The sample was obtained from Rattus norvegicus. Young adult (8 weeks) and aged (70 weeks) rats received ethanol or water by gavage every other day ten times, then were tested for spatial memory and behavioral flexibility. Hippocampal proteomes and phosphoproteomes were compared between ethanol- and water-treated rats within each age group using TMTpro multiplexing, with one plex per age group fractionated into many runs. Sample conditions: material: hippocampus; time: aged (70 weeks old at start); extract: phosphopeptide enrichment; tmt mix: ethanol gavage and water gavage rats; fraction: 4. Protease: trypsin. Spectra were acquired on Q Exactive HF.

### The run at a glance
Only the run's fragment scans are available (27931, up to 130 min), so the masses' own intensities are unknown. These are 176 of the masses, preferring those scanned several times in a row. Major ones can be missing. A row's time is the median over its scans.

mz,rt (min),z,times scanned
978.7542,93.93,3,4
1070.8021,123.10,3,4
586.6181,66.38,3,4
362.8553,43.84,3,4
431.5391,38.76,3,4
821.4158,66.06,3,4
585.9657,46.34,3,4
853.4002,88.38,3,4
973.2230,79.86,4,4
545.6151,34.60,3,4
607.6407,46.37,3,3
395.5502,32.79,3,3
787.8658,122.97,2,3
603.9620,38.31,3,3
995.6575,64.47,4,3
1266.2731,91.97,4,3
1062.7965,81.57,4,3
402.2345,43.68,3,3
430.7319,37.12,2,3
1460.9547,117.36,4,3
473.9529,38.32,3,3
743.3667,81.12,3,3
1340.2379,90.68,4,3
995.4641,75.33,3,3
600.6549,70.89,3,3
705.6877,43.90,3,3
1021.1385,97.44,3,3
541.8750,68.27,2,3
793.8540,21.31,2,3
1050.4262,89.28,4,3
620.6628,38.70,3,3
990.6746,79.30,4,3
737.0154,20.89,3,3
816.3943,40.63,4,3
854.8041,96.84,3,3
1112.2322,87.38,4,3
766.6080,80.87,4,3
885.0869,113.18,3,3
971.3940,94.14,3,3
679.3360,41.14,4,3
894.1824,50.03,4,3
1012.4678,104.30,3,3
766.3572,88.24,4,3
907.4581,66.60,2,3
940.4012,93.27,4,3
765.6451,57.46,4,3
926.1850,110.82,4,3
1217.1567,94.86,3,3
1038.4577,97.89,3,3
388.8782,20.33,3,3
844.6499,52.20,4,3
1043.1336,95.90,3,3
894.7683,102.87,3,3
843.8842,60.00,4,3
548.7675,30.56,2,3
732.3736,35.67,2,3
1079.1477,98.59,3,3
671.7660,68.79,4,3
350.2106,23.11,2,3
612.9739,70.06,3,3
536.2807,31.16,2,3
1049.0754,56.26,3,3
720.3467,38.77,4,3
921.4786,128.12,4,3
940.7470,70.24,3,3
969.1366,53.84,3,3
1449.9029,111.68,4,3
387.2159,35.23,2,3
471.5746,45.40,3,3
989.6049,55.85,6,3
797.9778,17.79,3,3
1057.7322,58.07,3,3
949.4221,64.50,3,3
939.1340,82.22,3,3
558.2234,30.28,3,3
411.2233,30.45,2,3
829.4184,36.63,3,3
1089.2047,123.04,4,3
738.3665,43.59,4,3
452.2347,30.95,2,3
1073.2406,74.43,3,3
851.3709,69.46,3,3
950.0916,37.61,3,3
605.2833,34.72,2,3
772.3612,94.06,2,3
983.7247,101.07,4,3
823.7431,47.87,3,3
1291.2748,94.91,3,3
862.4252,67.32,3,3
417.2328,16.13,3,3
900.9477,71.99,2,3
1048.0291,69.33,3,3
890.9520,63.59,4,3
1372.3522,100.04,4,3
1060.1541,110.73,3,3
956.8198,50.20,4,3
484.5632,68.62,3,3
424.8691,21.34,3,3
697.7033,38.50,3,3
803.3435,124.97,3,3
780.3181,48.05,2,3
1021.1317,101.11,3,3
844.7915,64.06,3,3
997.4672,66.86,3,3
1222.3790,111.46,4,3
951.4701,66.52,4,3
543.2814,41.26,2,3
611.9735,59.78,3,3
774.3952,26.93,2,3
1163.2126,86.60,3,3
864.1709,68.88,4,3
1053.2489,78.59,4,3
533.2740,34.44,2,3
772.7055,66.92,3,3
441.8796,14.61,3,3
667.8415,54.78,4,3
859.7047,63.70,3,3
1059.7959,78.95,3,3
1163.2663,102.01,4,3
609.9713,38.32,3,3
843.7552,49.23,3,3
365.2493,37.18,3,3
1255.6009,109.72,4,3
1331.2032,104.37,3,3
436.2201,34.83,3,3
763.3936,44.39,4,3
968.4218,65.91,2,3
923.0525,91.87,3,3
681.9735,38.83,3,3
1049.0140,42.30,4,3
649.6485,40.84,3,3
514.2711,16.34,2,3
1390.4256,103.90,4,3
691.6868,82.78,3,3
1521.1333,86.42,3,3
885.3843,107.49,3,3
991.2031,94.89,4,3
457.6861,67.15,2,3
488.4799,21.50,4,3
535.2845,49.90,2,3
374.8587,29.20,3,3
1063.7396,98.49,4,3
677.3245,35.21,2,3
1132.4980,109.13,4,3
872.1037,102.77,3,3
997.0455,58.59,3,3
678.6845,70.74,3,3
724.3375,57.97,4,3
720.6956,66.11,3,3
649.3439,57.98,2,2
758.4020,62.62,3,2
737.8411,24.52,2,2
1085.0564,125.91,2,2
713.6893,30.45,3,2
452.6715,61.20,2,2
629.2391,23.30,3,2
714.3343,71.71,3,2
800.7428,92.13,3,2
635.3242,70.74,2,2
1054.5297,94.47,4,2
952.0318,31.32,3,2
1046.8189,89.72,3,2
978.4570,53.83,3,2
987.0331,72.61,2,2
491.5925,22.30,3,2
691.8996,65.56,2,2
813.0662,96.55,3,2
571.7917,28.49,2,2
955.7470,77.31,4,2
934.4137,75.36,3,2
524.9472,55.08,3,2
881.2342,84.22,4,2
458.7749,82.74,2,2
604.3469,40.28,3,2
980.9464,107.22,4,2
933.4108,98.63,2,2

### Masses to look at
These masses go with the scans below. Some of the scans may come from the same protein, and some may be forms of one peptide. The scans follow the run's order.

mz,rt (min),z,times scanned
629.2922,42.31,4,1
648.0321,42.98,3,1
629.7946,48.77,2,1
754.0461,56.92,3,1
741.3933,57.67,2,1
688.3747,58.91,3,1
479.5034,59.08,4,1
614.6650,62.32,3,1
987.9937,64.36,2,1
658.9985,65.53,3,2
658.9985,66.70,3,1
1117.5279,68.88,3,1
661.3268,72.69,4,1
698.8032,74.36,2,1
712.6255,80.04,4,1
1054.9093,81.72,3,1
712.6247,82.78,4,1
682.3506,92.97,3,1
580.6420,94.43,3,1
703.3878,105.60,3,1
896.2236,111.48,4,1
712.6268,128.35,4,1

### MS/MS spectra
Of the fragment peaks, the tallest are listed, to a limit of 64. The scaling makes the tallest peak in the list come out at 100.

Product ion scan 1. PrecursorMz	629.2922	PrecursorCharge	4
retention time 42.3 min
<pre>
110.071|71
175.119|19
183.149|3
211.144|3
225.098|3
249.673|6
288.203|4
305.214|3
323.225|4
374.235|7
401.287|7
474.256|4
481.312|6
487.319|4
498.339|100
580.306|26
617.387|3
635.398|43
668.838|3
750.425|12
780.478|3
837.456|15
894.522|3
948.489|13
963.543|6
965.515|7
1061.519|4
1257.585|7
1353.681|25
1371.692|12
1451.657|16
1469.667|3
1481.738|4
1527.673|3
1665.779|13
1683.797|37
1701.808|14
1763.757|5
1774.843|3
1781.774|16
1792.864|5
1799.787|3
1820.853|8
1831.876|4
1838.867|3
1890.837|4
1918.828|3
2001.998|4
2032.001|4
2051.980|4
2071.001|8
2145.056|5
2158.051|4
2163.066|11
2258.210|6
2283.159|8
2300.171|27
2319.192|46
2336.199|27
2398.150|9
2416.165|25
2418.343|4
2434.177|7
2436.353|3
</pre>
Best hit: (tmtpro)-S(ph)IHRNS(ph)TSSDQSDHPLLR [0.65] / (tmtpro)-S(ph)IHRNSTS(ph)SDQSDHPLLR [0.15] / (tmtpro)-S(ph)IHRNST(ph)SSDQSDHPLLR [0.10] / (tmtpro)-S(ph)IHRNSTSS(ph)DQSDHPLLR [0.10]
Protein: Potassium channel subfamily T member 2 (Kcnt2, Q6UVM4)
Peak labels (first sequence): H immonium at 110.071, y1 at 175.119, internal-PL-CO at 183.149, internal-PL at 211.144, y4++ at 249.673, y2 at 288.203, tag ion at 305.214, y3 at 401.287, y8-H2O++ at 474.256, y4-NH3 at 481.312, b2-H3PO4 at 487.319, y4 at 498.339, y5 at 635.398, y6 at 750.425, b4-H3PO4 at 780.478, y7 at 837.456, b5-H3PO4 at 894.522, y8-NH3 at 948.489, y8 at 965.515, b6-H3PO4 at 1061.519, b10-H3PO4 at 1451.657, b13-H3PO4 at 1781.774, y16-H3PO4 at 1831.876, b14-H3PO4 at 1918.828

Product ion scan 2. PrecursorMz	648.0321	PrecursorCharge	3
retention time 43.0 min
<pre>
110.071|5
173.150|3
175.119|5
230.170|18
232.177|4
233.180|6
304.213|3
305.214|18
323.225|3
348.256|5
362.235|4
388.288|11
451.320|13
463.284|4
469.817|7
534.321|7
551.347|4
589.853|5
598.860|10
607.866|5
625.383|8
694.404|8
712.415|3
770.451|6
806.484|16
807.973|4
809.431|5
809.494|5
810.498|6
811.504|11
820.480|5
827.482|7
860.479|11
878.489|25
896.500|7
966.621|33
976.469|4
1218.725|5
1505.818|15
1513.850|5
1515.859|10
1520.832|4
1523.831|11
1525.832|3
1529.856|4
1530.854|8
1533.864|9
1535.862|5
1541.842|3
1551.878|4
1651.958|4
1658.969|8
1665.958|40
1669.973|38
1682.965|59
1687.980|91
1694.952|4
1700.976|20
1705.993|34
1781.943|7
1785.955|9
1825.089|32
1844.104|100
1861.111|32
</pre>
Best hit: (tmtpro)-GTAK(tmtpro)PS(ph)SSSK(tmtpro) [0.75] / (tmtpro)-GTAK(tmtpro)PSS(ph)SSK(tmtpro) [0.15]
Protein: Serine/threonine-protein phosphatase 2A 56 kDa regulatory subunit (Ppp2r5d, A0A8I6A6K6)
Peak labels (first sequence): tag ion at 305.214, b1 at 362.235, y1 at 451.320, b2 at 463.284, b3 at 534.321, y3 at 625.383, y4-H2O at 694.404, y4 at 712.415, y6-H3PO4 at 878.489, b4 at 966.621, y6 at 976.469

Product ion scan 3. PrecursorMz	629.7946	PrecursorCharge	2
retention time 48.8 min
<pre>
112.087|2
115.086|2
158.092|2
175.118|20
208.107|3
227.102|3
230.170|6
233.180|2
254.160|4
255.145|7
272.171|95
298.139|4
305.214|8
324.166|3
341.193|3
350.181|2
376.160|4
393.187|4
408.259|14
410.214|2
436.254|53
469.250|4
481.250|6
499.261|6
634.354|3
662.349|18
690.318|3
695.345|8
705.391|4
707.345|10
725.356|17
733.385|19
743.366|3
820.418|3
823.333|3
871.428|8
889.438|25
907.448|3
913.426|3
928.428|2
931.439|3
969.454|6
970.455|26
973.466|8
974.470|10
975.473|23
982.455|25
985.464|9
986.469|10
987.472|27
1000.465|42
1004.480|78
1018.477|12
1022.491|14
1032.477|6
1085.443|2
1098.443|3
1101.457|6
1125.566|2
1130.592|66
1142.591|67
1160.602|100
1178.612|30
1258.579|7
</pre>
Best hit: (tmtpro)-MPEASS(ph)PR [0.99]
Protein: Monoglyceride lipase (Mgll, Q8R431)
Peak labels: R-NH3 immonium at 112.087, y1-NH3 at 158.092, y1 at 175.118, y2-H2O at 254.160, y2-NH3 at 255.145, y2 at 272.171, internal-PEA at 298.139, tag ion at 305.214, y3-H3PO4 at 341.193, a1 at 408.259, b1 at 436.254, y5-H3PO4 at 499.261, a3 at 634.354, b3 at 662.349, a4 at 705.391, y7-H3PO4 at 725.356, b4 at 733.385, b5 at 820.418, y7 at 823.333, b6-H3PO4 at 889.438, precursor at 1258.579

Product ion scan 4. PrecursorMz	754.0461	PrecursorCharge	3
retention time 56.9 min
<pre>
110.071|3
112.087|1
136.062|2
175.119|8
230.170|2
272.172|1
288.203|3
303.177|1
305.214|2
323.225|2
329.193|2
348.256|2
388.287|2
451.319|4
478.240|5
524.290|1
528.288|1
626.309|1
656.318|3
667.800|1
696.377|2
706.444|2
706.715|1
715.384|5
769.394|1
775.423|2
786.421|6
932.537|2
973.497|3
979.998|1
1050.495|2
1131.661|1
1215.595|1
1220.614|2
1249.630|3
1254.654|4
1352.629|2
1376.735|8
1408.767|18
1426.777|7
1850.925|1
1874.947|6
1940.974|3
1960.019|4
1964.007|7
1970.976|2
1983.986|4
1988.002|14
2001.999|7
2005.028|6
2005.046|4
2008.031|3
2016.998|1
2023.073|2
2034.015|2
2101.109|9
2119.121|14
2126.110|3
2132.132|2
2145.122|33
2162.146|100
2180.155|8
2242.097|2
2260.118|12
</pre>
Best hit: (tmtpro)-EREIQSITDESRGS(ph)IR [0.45] / (tmtpro)-EREIQSITDES(ph)RGSIR [0.45]
Protein: Solute carrier family 12 member 5 (Slc12a5, Q63633)
Peak labels (first sequence): R-NH3 immonium at 112.087, y1 at 175.119, y2 at 288.203, tag ion at 305.214, y6-H3PO4++ at 329.193, b6++ at 524.290, y7-H3PO4 at 786.421, b9 at 1376.735, b14-H3PO4 at 1874.947, b15-H3PO4 at 1988.002, precursor at 2260.118

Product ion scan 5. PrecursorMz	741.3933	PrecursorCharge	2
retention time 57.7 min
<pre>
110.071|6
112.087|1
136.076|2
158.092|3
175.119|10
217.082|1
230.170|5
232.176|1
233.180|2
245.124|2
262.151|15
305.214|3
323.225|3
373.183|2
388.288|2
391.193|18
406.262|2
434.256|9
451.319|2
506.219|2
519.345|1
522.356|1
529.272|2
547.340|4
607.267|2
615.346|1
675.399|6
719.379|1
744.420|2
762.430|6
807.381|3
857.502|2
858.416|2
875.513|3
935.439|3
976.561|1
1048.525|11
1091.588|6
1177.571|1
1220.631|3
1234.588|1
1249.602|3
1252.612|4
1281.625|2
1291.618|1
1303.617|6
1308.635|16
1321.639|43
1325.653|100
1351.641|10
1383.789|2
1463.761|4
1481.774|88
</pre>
Best hit: (tmtpro)-EIQSITDESR [0.99]
Protein: Solute carrier family 12 member 5 (Slc12a5, Q63633)
Peak labels: R-NH3 immonium at 112.087, y1-NH3 at 158.092, y1 at 175.119, y2-NH3 at 245.124, y2 at 262.151, tag ion at 305.214, y3-H2O at 373.183, y3 at 391.193, a1 at 406.262, b1 at 434.256, y4 at 506.219, a2 at 519.345, b2 at 547.340, y5 at 607.267, b3 at 675.399, b4-H2O at 744.420, b4 at 762.430, y7 at 807.381, b5-H2O at 857.502, b5 at 875.513, y8 at 935.439, b6 at 976.561, y9 at 1048.525, b7 at 1091.588, b8 at 1220.631, precursor at 1481.774

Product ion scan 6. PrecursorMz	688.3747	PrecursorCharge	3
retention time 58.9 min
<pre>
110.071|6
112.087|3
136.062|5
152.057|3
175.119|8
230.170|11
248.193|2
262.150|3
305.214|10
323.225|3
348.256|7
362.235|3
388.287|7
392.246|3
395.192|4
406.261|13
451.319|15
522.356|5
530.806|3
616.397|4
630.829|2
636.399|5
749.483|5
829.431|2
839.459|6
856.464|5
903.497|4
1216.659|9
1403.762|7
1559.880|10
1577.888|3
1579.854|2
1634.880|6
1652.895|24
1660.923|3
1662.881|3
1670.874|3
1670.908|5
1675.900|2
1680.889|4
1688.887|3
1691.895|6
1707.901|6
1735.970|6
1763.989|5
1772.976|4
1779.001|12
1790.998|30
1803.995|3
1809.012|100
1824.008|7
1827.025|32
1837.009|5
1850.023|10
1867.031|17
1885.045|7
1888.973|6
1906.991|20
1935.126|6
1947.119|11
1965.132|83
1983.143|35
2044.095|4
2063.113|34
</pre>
Best hit: (tmtpro)-TPLSNSRSS(ph)LNAK(tmtpro) [0.50] / (tmtpro)-TPLSNSRS(ph)SLNAK(tmtpro) [0.30] / (tmtpro)-TPLS(ph)NSRSSLNAK(tmtpro) [0.05]
Protein: A-type voltage-gated potassium channel KCND2 (Kcnd2, Q63881)
Peak labels (first sequence): R-NH3 immonium at 112.087, tag ion at 305.214, b1 at 406.261, y1 at 451.319, y2 at 522.356, b7++ at 530.806, b3 at 616.397, y3 at 636.399, y4 at 749.483, y12++ at 829.431, b9-H3PO4 at 1216.659, y12-H3PO4 at 1559.880, precursor at 2063.113

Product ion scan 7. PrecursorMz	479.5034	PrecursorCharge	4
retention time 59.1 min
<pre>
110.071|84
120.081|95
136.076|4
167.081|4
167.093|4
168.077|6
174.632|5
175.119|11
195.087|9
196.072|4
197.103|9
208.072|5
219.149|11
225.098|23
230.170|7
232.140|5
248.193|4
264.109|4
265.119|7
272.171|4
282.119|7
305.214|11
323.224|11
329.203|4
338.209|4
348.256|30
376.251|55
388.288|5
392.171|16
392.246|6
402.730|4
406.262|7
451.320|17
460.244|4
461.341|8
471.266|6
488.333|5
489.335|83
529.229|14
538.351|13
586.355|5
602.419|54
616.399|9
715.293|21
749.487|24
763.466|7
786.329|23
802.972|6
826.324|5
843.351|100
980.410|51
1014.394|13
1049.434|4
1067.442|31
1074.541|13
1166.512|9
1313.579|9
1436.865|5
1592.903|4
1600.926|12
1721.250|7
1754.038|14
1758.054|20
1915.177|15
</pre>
Best hit: (tmtpro)-ALIFVSHGAGEHC(cam)GR [0.99]
Protein: Monoglyceride lipase (Mgll, Q8R431)
Peak labels: H immonium at 110.071, F immonium at 120.081, internal-HG-CO at 167.093, y1 at 175.119, internal-HG at 195.087, internal-SH-CO at 197.103, internal-SH at 225.098, y2 at 232.140, internal-SHG-H2O at 264.109, y4++ at 265.119, internal-SHG at 282.119, tag ion at 305.214, a1 at 348.256, b1 at 376.251, y3 at 392.171, a2 at 461.341, b2 at 489.335, y4 at 529.229, b3 at 602.419, y6 at 715.293, b4 at 749.487, y7 at 786.329, y8-NH3 at 826.324, y8 at 843.351, y9 at 980.410, y10-H2O at 1049.434, y10 at 1067.442, y11 at 1166.512, y12 at 1313.579

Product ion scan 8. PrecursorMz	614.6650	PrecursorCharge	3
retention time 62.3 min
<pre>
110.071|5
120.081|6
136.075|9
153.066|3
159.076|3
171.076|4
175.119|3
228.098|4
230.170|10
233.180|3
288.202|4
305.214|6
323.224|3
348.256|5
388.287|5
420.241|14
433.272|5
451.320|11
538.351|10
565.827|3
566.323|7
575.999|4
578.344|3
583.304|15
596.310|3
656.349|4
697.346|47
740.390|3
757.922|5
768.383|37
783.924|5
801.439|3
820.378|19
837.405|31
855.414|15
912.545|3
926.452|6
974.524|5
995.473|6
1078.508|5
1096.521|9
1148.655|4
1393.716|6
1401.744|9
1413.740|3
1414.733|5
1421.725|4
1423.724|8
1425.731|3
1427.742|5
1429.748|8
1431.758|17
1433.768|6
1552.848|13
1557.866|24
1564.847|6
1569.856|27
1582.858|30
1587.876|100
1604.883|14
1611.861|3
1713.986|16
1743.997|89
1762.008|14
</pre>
Best hit: (tmtpro)-QS(ph)SSRFNLSK(tmtpro) [0.55] / (tmtpro)-QSS(ph)SRFNLSK(tmtpro) [0.30]
Protein: Serine/threonine-protein phosphatase 2A 56 kDa regulatory subunit (Ppp2r5d, A0A8I6A6K6)
Peak labels (first sequence): F immonium at 120.081, tag ion at 305.214, b1 at 433.272, y1 at 451.320, y2 at 538.351, y7++ at 578.344, y5 at 912.545

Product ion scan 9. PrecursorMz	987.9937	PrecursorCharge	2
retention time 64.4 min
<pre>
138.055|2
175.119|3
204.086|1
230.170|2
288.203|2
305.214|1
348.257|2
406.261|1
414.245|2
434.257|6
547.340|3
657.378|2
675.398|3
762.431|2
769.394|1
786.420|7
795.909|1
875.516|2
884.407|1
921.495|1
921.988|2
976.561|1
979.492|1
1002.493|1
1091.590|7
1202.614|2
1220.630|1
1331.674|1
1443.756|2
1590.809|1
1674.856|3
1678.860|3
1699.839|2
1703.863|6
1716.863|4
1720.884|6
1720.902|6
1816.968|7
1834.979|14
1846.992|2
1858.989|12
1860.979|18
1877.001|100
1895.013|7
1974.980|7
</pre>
Compared with scan 5, this peptide measures about 493.20 Da heavier. The peaks in common include that scan's b2, b3, b4, b5, b6, b7, b8 and y1.
Best hit: (tmtpro)-EIQSITDESRGS(ph)IR [0.80] / (tmtpro)-EIQSITDES(ph)RGSIR [0.15]
Protein: Solute carrier family 12 member 5 (Slc12a5, Q63633)
Peak labels (first sequence): y1 at 175.119, y2 at 288.203, tag ion at 305.214, a1 at 406.261, y4-H3PO4 at 414.245, b1 at 434.257, b2 at 547.340, b3 at 675.398, b4 at 762.431, y7-H3PO4 at 786.420, b5 at 875.516, b6 at 976.561, y9-H3PO4 at 1002.493, b7 at 1091.590, b8-H2O at 1202.614, b8 at 1220.630, y13-H3PO4 at 1443.756, precursor at 1974.980

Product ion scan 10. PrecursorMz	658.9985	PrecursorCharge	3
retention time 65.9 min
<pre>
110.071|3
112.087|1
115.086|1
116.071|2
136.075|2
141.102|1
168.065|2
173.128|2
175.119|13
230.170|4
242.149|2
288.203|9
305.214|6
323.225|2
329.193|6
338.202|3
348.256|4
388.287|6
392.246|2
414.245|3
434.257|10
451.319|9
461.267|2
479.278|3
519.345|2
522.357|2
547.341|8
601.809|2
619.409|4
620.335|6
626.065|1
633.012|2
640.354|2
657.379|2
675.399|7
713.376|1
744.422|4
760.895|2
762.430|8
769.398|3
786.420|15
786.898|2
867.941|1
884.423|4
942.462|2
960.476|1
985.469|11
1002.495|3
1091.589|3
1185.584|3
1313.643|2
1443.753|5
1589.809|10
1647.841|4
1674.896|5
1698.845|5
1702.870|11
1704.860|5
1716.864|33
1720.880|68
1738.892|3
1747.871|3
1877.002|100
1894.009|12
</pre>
Compared with scan 5, this peptide measures about 493.20 Da heavier. The peaks in common include that scan's b1, b2, b3, b4, b7 and y1.
Best hit: (tmtpro)-EIQSITDESRGS(ph)IR [0.90] / (tmtpro)-EIQSITDES(ph)RGSIR [0.10]
Protein: Solute carrier family 12 member 5 (Slc12a5, Q63633)
Peak labels (first sequence): R-NH3 immonium at 112.087, y1 at 175.119, y2 at 288.203, tag ion at 305.214, y6-H3PO4++ at 329.193, y4-H3PO4 at 414.245, b1 at 434.257, a2 at 519.345, b2 at 547.341, y11-H3PO4++ at 601.809, b3 at 675.399, b4-H2O at 744.422, b11++ at 760.895, b4 at 762.430, y7-H3PO4 at 786.420, y9-H3PO4 at 1002.495, b7 at 1091.589, y13-H3PO4 at 1443.753, b12-H3PO4 at 1589.809

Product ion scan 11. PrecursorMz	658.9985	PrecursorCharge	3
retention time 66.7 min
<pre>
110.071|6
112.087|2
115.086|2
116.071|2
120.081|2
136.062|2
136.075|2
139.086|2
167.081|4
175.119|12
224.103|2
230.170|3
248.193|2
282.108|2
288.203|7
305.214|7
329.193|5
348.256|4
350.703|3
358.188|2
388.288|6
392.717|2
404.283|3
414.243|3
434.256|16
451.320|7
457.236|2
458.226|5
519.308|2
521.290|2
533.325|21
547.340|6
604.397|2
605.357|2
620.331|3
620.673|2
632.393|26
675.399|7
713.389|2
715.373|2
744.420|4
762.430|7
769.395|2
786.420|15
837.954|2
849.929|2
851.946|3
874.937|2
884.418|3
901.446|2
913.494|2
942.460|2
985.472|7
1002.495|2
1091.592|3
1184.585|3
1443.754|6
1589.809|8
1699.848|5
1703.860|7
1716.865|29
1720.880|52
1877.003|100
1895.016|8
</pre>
The same precursor as scan 10. Recurring here: scan 10's b1, b2, b3, b4, b7, y1 and y2.
Best hit: (tmtpro)-EIQSITDESRGS(ph)IR [0.75] / (tmtpro)-EIQSITDES(ph)RGSIR [0.20]
Protein: Solute carrier family 12 member 5 (Slc12a5, Q63633)
Peak labels (first sequence): R-NH3 immonium at 112.087, y1 at 175.119, y2 at 288.203, tag ion at 305.214, y6-H3PO4++ at 329.193, y4-H3PO4 at 414.243, b1 at 434.256, b2 at 547.340, b3 at 675.399, b4-H2O at 744.420, b4 at 762.430, y7-H3PO4 at 786.420, b13-H3PO4++ at 851.946, y8-H3PO4 at 901.446, y9-H3PO4 at 1002.495, b7 at 1091.592, y13-H3PO4 at 1443.754, b12-H3PO4 at 1589.809

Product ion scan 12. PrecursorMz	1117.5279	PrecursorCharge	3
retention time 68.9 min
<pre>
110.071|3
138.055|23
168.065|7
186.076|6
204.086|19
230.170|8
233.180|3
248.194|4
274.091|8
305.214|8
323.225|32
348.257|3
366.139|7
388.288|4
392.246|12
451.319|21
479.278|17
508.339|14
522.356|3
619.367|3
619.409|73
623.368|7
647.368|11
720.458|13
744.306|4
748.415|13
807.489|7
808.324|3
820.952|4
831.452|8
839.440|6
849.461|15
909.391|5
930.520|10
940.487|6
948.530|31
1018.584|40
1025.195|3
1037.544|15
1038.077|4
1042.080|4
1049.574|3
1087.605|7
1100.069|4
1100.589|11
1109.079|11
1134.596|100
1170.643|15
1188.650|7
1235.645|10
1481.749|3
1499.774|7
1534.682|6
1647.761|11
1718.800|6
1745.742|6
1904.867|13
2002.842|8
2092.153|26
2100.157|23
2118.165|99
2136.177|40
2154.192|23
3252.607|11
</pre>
Best hit: (tmtpro)-NSGANHYS(ph)SDSQLAEGITPPTSEDGK(tmtpro) [0.35] / (tmtpro)-NSGANHYSS(ph)DSQLAEGITPPTSEDGK(tmtpro) [0.30] / (tmtpro)-NSGANHYSSDS(ph)QLAEGITPPTSEDGK(tmtpro) [0.20] / (tmtpro)-NS(ph)GANHYSSDSQLAEGITPPTSEDGK(tmtpro) [0.10]
Protein: Ankyrin repeat domain 34B (Ankrd34b, D3ZKP1)
Peak labels (first sequence): H immonium at 110.071, tag ion at 305.214, y1 at 451.319, y2 at 508.339, y3 at 623.368, b12-NH3++ at 808.324, y5 at 839.440, y6 at 940.487, y7 at 1037.544, y8 at 1134.596, y9 at 1235.645, b12-H3PO4 at 1534.682, b13-H3PO4 at 1647.761, b14-H3PO4 at 1718.800, b13 at 1745.742, b16-H3PO4 at 1904.867, b16 at 2002.842

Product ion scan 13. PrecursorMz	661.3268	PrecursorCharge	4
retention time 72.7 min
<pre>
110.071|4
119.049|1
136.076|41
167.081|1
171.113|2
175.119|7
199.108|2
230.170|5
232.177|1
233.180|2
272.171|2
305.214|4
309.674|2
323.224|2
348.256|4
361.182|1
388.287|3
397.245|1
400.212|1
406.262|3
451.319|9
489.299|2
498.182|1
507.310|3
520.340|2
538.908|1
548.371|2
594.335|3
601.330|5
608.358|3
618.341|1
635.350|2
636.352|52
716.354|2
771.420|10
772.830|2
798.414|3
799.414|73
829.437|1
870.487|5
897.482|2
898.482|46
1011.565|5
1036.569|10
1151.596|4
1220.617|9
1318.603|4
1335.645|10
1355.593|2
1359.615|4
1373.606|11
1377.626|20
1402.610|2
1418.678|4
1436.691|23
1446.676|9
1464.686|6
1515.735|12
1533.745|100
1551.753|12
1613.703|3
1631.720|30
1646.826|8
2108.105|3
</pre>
Best hit: (tmtpro)-TTEYVIPTDS(ph)DNEK(tmtpro)GER [0.98]
Protein: Phosphatidylinositol-3,4,5-trisphosphate-dependent Rac exchange factor 2 (Prex2, A0ABK0L6V7)
Peak labels: Y immonium at 136.076, internal-PT-CO at 171.113, y1 at 175.119, internal-PT at 199.108, tag ion at 305.214, y3 at 361.182, y4++ at 397.245, b1 at 406.262, b2-H2O at 489.299, b2 at 507.310, a3 at 608.358, b3-H2O at 618.341, b3 at 636.352, a4 at 771.420, b4 at 799.414, a5 at 870.487, b5 at 898.482, b6 at 1011.565, y6 at 1036.569, y7 at 1151.596, y8-H3PO4 at 1220.617, y8 at 1318.603, y9-H3PO4 at 1335.645, y10-H3PO4 at 1436.691, y11-H3PO4 at 1533.745, y11-H2O at 1613.703, y11 at 1631.720, y12-H3PO4 at 1646.826

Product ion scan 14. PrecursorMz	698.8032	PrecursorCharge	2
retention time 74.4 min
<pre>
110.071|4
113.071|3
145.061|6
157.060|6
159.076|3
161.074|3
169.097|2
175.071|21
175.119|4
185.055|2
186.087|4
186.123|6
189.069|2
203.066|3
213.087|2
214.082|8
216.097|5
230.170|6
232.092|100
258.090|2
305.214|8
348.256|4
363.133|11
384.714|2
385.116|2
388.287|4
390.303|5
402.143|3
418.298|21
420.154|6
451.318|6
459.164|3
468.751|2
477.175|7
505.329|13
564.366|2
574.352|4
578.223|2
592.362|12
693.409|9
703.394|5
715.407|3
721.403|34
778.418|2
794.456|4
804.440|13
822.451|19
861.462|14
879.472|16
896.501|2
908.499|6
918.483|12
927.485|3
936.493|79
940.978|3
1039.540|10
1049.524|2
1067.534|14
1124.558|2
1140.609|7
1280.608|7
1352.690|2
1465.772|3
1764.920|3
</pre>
Best hit: (tmtpro)-LSSETGGMGS(ph)S [0.60] / (tmtpro)-LSSETGGMGSS(ph) [0.40]
Protein: Poly(rC) binding protein 2 (Pcbp2, A0A0G2QC00)
Peak labels (first sequence): internal-TG at 159.076, internal-GM-CO at 161.074, y2-H3PO4 at 175.071, internal-GM at 189.069, internal-TGG at 216.097, y3-H3PO4 at 232.092, tag ion at 305.214, y4-H3PO4 at 363.133, a1 at 390.303, b1 at 418.298, y5-H3PO4 at 420.154, y6-H3PO4 at 477.175, b2 at 505.329, a3 at 564.366, b3-H2O at 574.352, y7-H3PO4 at 578.223, b3 at 592.362, a4 at 693.409, b4-H2O at 703.394, b4 at 721.403, a5 at 794.456, b5-H2O at 804.440, b5 at 822.451, b6-H2O at 861.462, b6 at 879.472, a7 at 908.499, b7-H2O at 918.483, b7 at 936.493, a8 at 1039.540, b8-H2O at 1049.524, b8 at 1067.534, b9 at 1124.558

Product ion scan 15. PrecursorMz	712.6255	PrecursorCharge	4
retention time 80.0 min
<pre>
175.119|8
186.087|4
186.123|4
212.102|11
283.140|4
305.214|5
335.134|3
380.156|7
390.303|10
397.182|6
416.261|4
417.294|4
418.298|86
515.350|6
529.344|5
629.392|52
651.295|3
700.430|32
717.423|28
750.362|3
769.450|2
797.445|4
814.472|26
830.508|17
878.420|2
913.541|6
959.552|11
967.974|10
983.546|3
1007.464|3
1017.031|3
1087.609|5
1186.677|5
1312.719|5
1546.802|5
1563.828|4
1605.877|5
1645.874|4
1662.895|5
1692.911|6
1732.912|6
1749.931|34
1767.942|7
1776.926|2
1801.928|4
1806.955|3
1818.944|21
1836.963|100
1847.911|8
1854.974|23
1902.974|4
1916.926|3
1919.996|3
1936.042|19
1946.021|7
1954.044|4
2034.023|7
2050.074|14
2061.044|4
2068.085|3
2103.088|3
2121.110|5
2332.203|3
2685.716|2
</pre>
Best hit: (tmtpro)-IPNANVSGSHRGS(ph)VQELSTIQIR [0.90] / (tmtpro)-IPNANVSGS(ph)HRGSVQELSTIQIR [0.10]
Protein: A-type voltage-gated potassium channel KCND2 (Kcnd2, Q63881)
Peak labels (first sequence): y1 at 175.119, internal-NA at 186.087, internal-PN at 212.102, internal-PNA at 283.140, tag ion at 305.214, a1 at 390.303, internal-PNAN at 397.182, y3 at 416.261, b1 at 418.298, b2 at 515.350, y4 at 529.344, b3 at 629.392, b4 at 700.430, y6 at 717.423, b5-NH3 at 797.445, b5 at 814.472, y7 at 830.508, b6 at 913.541, y8 at 959.552, y17++ at 967.974, b7-NH3 at 983.546, y9 at 1087.609, y10 at 1186.677, y12-H3PO4 at 1312.719, b13-H3PO4 at 1563.828, y14-H3PO4 at 1605.877, b14-H3PO4 at 1662.895, y15-H3PO4 at 1692.911, y16-H3PO4 at 1749.931, y17-H3PO4 at 1836.963, y16 at 1847.911, y17-H2O at 1916.926, b16-H3PO4 at 1919.996, y18-H3PO4 at 1936.042, y18 at 2034.023, y19-H3PO4 at 2050.074, y20-H3PO4 at 2121.110, y22-H3PO4 at 2332.203

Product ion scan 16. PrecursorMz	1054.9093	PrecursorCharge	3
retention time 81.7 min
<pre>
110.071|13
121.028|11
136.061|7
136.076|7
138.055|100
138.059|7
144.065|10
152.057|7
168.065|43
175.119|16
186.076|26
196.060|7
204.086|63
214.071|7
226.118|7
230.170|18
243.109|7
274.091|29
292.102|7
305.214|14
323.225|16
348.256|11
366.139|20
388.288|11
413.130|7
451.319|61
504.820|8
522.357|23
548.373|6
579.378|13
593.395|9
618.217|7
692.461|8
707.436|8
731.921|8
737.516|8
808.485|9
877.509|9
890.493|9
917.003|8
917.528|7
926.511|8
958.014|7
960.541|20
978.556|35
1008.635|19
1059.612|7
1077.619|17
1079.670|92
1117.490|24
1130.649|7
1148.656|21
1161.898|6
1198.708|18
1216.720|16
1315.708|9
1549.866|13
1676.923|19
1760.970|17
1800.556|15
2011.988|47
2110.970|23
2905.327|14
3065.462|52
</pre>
Best hit: (tmtpro)-K(tmtpro)AEAAPGPMSQTAPIAS(ph)SSLQK(tmtpro) [0.35] / (tmtpro)-K(tmtpro)AEAAPGPMSQTAPIASS(ph)SLQK(tmtpro) [0.30] / (tmtpro)-K(tmtpro)AEAAPGPMSQTAPIASSS(ph)LQK(tmtpro) [0.25]
Protein: Protocadherin-16 (Dchs1, D4ACX8)
Peak labels (first sequence): internal-APG at 226.118, tag ion at 305.214, y1 at 451.319, b4++ at 504.820, y2 at 579.378, y3 at 692.461, b1 at 737.516, b4 at 1008.635, b5 at 1079.670, b7-NH3 at 1216.720, b11 at 1676.923

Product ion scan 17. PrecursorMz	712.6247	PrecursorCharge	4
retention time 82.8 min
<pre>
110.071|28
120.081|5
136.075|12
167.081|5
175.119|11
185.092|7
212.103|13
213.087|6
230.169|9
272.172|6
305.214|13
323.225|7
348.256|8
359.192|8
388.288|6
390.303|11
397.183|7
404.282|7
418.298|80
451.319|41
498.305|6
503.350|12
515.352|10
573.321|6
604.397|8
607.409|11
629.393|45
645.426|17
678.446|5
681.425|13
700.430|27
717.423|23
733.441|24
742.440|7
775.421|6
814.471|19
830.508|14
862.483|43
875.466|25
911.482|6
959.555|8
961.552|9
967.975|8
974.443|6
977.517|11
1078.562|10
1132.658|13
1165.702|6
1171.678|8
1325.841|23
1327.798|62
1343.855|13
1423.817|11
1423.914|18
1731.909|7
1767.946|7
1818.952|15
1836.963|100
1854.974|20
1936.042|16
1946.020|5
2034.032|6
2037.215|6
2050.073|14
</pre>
Best hit: (tmtpro)-IPNANVSGSHRGS(ph)VQELSTIQIR [0.45] / (tmtpro)-IPNANVSGS(ph)HRGSVQELSTIQIR [0.40] / (tmtpro)-IPNANVS(ph)GSHRGSVQELSTIQIR [0.15]
Protein: A-type voltage-gated potassium channel KCND2 (Kcnd2, Q63881)
Peak labels (first sequence): H immonium at 110.071, y1 at 175.119, internal-PN at 212.103, tag ion at 305.214, a1 at 390.303, internal-PNAN at 397.183, b1 at 418.298, b2 at 515.352, b3 at 629.393, b4 at 700.430, y6 at 717.423, b5 at 814.471, y7 at 830.508, y16-H3PO4++ at 875.466, y8 at 959.555, y17++ at 967.975, y17-H3PO4 at 1836.963, y18-H3PO4 at 1936.042, y19-H3PO4 at 2050.073

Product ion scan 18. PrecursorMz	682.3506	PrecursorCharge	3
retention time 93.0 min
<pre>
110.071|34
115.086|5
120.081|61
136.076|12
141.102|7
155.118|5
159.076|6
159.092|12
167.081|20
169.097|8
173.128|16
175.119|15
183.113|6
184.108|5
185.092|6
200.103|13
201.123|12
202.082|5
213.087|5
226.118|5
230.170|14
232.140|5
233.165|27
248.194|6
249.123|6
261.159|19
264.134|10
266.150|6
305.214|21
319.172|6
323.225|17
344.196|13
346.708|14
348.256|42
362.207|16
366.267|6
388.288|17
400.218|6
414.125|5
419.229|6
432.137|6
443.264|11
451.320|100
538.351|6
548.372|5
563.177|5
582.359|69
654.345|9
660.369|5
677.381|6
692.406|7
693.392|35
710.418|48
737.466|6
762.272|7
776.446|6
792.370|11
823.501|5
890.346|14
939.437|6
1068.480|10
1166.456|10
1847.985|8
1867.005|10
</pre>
Best hit: IFTVAQMDDNSIQMK(tmtpro) [0.99]
Protein: Solute carrier family 12 member 5 (Slc12a5, Q63633) (or a close relative)
Peak labels: F immonium at 120.081, internal-TV-CO at 173.128, internal-TV-H2O at 183.113, internal-AQ at 200.103, internal-TV at 201.123, internal-NS at 202.082, a2 at 233.165, internal-FT at 249.123, b2 at 261.159, tag ion at 305.214, b3-H2O at 344.196, b3 at 362.207, internal-TVAQ at 400.218, internal-FTVA at 419.229, internal-DDNS at 432.137, b4-H2O at 443.264, y1 at 451.320, y2 at 582.359, b6 at 660.369, y3-H2O at 692.406, y3-NH3 at 693.392, y3 at 710.418, y4 at 823.501

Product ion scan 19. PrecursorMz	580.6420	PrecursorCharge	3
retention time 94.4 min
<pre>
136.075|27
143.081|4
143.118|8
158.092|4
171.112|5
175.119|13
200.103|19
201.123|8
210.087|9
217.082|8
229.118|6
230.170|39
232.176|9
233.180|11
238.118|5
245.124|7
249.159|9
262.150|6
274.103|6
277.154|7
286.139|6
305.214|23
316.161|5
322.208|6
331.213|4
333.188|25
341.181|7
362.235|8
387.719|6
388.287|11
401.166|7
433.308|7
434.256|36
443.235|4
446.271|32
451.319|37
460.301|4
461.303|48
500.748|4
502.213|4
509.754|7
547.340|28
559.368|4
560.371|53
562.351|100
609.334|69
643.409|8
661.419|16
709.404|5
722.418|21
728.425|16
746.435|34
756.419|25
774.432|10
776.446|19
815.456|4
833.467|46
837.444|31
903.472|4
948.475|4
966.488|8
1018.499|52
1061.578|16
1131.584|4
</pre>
Best hit: (tmtpro)-ELGS(-h2o)TEDIYLASR [0.50] / (tmtpro)-ELGST(-h2o)EDIYLASR [0.35]
Protein: Dishevelled associated activator of morphogenesis 2 (Daam2, A0A0G2K988)
Peak labels (first sequence): Y immonium at 136.075, y1-NH3 at 158.092, y1 at 175.119, y2-NH3 at 245.124, y2 at 262.150, tag ion at 305.214, y3-NH3 at 316.161, y3 at 333.188, internal-LGS(-h2o)T at 341.181, b1 at 434.256, y4 at 446.271, b2 at 547.340, y5 at 609.334, y6 at 722.418, a5 at 746.435, b5-H2O at 756.419, b5 at 774.432, y7 at 837.444, b6 at 903.472, y8-H2O at 948.475, y8 at 966.488, b7 at 1018.499, b8 at 1131.584

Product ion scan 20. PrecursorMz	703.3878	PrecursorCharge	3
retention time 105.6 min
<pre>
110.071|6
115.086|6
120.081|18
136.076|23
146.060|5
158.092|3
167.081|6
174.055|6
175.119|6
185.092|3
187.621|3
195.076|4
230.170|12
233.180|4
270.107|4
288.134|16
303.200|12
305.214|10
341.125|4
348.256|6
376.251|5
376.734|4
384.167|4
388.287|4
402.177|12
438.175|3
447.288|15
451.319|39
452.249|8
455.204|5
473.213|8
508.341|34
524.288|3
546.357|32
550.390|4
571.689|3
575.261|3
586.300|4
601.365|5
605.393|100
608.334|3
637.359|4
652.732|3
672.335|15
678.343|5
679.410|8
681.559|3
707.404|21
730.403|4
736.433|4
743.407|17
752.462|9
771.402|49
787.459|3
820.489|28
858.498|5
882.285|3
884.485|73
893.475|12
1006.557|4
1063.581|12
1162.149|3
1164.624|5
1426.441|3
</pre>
Best hit: no peptide assigned

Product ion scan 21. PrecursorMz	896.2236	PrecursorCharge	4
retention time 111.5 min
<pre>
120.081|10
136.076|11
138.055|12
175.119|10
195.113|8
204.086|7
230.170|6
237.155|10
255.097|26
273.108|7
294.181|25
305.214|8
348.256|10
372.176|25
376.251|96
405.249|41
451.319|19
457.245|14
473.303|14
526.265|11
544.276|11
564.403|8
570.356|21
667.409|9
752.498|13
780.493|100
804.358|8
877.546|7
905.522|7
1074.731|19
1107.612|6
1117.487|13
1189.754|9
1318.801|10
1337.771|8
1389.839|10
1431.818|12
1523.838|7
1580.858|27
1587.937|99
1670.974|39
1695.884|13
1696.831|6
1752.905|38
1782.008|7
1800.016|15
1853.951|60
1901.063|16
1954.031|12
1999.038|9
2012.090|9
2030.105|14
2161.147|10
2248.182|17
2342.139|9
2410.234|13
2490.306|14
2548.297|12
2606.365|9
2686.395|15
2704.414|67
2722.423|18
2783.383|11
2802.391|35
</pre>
Best hit: (tmtpro)-APPPLPPVYSMETET(ph)PTAEDIQLLK(tmtpro)R [0.95]
Protein: Serine/threonine-protein phosphatase 2A 56 kDa regulatory subunit (Ppp2r5d, A0A8I6A6K6)
Peak labels: Y immonium at 136.076, y1 at 175.119, internal-PP at 195.113, internal-PPV at 294.181, tag ion at 305.214, a1 at 348.256, b1 at 376.251, internal-PPPL at 405.249, internal-PPVY at 457.245, b2 at 473.303, internal-PPVYS at 544.276, b3 at 570.356, b4 at 667.409, a5 at 752.498, b5 at 780.493, b6 at 877.546, y6 at 1074.731, y7 at 1189.754, y8 at 1318.801, y9 at 1389.839, y11 at 1587.937, y12-H3PO4 at 1670.974, b25-NH3++ at 1695.884, y13-H3PO4 at 1800.016, y14-H3PO4 at 1901.063, y14 at 1999.038, y15-H3PO4 at 2030.105, y16-H3PO4 at 2161.147, y17-H3PO4 at 2248.182, y21-H3PO4 at 2704.414, y21 at 2802.391

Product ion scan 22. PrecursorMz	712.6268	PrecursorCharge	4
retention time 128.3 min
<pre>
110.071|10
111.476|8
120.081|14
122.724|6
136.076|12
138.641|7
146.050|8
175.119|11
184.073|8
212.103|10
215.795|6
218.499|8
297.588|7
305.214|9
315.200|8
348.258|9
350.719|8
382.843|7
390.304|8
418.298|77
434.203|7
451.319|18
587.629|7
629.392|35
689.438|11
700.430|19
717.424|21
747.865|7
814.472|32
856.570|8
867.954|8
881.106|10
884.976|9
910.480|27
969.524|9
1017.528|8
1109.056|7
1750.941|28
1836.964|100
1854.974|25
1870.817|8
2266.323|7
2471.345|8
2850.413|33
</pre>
Best hit: (tmtpro)-IPNANVSGSHRGS(ph)VQELSTIQIR [0.25] / (tmtpro)-IPNANVS(ph)GSHRGSVQELSTIQIR [0.20] / (tmtpro)-IPNANVSGS(ph)HRGSVQELSTIQIR [0.20] / (tmtpro)-IPNANVSGSHRGSVQELS(ph)TIQIR [0.10]
Protein: A-type voltage-gated potassium channel KCND2 (Kcnd2, Q63881), if the peptide is right
Peak labels (first sequence): H immonium at 110.071, y1 at 175.119, internal-PN at 212.103, tag ion at 305.214, a1 at 390.304, b1 at 418.298, b14+++ at 587.629, b3 at 629.392, b4 at 700.430, y6 at 717.424, b5 at 814.472, y17-H3PO4 at 1836.964

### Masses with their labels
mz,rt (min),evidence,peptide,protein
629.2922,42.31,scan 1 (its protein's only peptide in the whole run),(tmtpro)-S(ph)IHRNS(ph)TSSDQSDHPLLR (site uncertain),Kcnt2 (rests on one peptide)
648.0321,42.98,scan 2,(tmtpro)-GTAK(tmtpro)PS(ph)SSSK(tmtpro) (site uncertain),Ppp2r5d
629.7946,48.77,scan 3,(tmtpro)-MPEASS(ph)PR,Mgll
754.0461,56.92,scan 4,(tmtpro)-EREIQSITDESRGS(ph)IR (site uncertain),Slc12a5
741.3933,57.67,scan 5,(tmtpro)-EIQSITDESR,Slc12a5
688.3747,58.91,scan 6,(tmtpro)-TPLSNSRSS(ph)LNAK(tmtpro) (site uncertain),Kcnd2
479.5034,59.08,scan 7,(tmtpro)-ALIFVSHGAGEHC(cam)GR,Mgll
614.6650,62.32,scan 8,(tmtpro)-QS(ph)SSRFNLSK(tmtpro) (site uncertain),Ppp2r5d
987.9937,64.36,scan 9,(tmtpro)-EIQSITDESRGS(ph)IR (site uncertain),Slc12a5
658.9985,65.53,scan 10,(tmtpro)-EIQSITDESRGS(ph)IR (site uncertain),Slc12a5
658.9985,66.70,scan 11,(tmtpro)-EIQSITDESRGS(ph)IR (site uncertain),Slc12a5
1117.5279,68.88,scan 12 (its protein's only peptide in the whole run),(tmtpro)-NSGANHYS(ph)SDSQLAEGITPPTSEDGK(tmtpro) (site uncertain),Ankrd34b (rests on one peptide)
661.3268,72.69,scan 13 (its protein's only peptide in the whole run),(tmtpro)-TTEYVIPTDS(ph)DNEK(tmtpro)GER,Prex2 (rests on one peptide)
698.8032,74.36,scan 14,(tmtpro)-LSSETGGMGS(ph)S (site uncertain),Pcbp2
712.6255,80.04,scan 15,(tmtpro)-IPNANVSGSHRGS(ph)VQELSTIQIR (site uncertain),Kcnd2
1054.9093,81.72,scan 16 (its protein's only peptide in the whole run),(tmtpro)-K(tmtpro)AEAAPGPMSQTAPIAS(ph)SSLQK(tmtpro) (site uncertain),Dchs1 (rests on one peptide)
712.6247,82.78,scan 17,(tmtpro)-IPNANVSGSHRGS(ph)VQELSTIQIR (site uncertain),Kcnd2
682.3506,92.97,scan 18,IFTVAQMDDNSIQMK(tmtpro),Slc12a5 (or a close relative)
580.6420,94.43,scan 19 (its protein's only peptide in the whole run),(tmtpro)-ELGS(-h2o)TEDIYLASR (site uncertain),Daam2 (rests on one peptide)
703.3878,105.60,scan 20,unassigned,-
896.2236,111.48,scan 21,(tmtpro)-APPPLPPVYSMETET(ph)PTAEDIQLLK(tmtpro)R,Ppp2r5d
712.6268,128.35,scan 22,(tmtpro)-IPNANVSGSHRGS(ph)VQELSTIQIR (only a guess),"Kcnd2, if the peptide is right"

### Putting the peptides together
- Scans 2, 8 and 21: 3 peptides of Serine/threonine-protein phosphatase 2A 56 kDa regulatory subunit (Ppp2r5d, A0A8I6A6K6). These scans cover residues 93-102, 156-165 and 593-618 of its 671 residues.
- Scans 3 and 7: 2 peptides of Monoglyceride lipase (Mgll, Q8R431). These scans cover residues 1-8 and 43-57 of its 303 residues.
- Scans 4, 5, 9, 10, 11 and 18: 4 peptides of Solute carrier family 12 member 5 (Slc12a5, Q63633). These scans cover residues 881-895 and 950-965 of its 1139 residues. 1 of the peptides could also come from a close relative.
- Scans 6, 15 and 17: 2 peptides of A-type voltage-gated potassium channel KCND2 (Kcnd2, Q63881). These scans cover residues 540-562 and 567-579 of its 630 residues. Scan 22 may belong here too.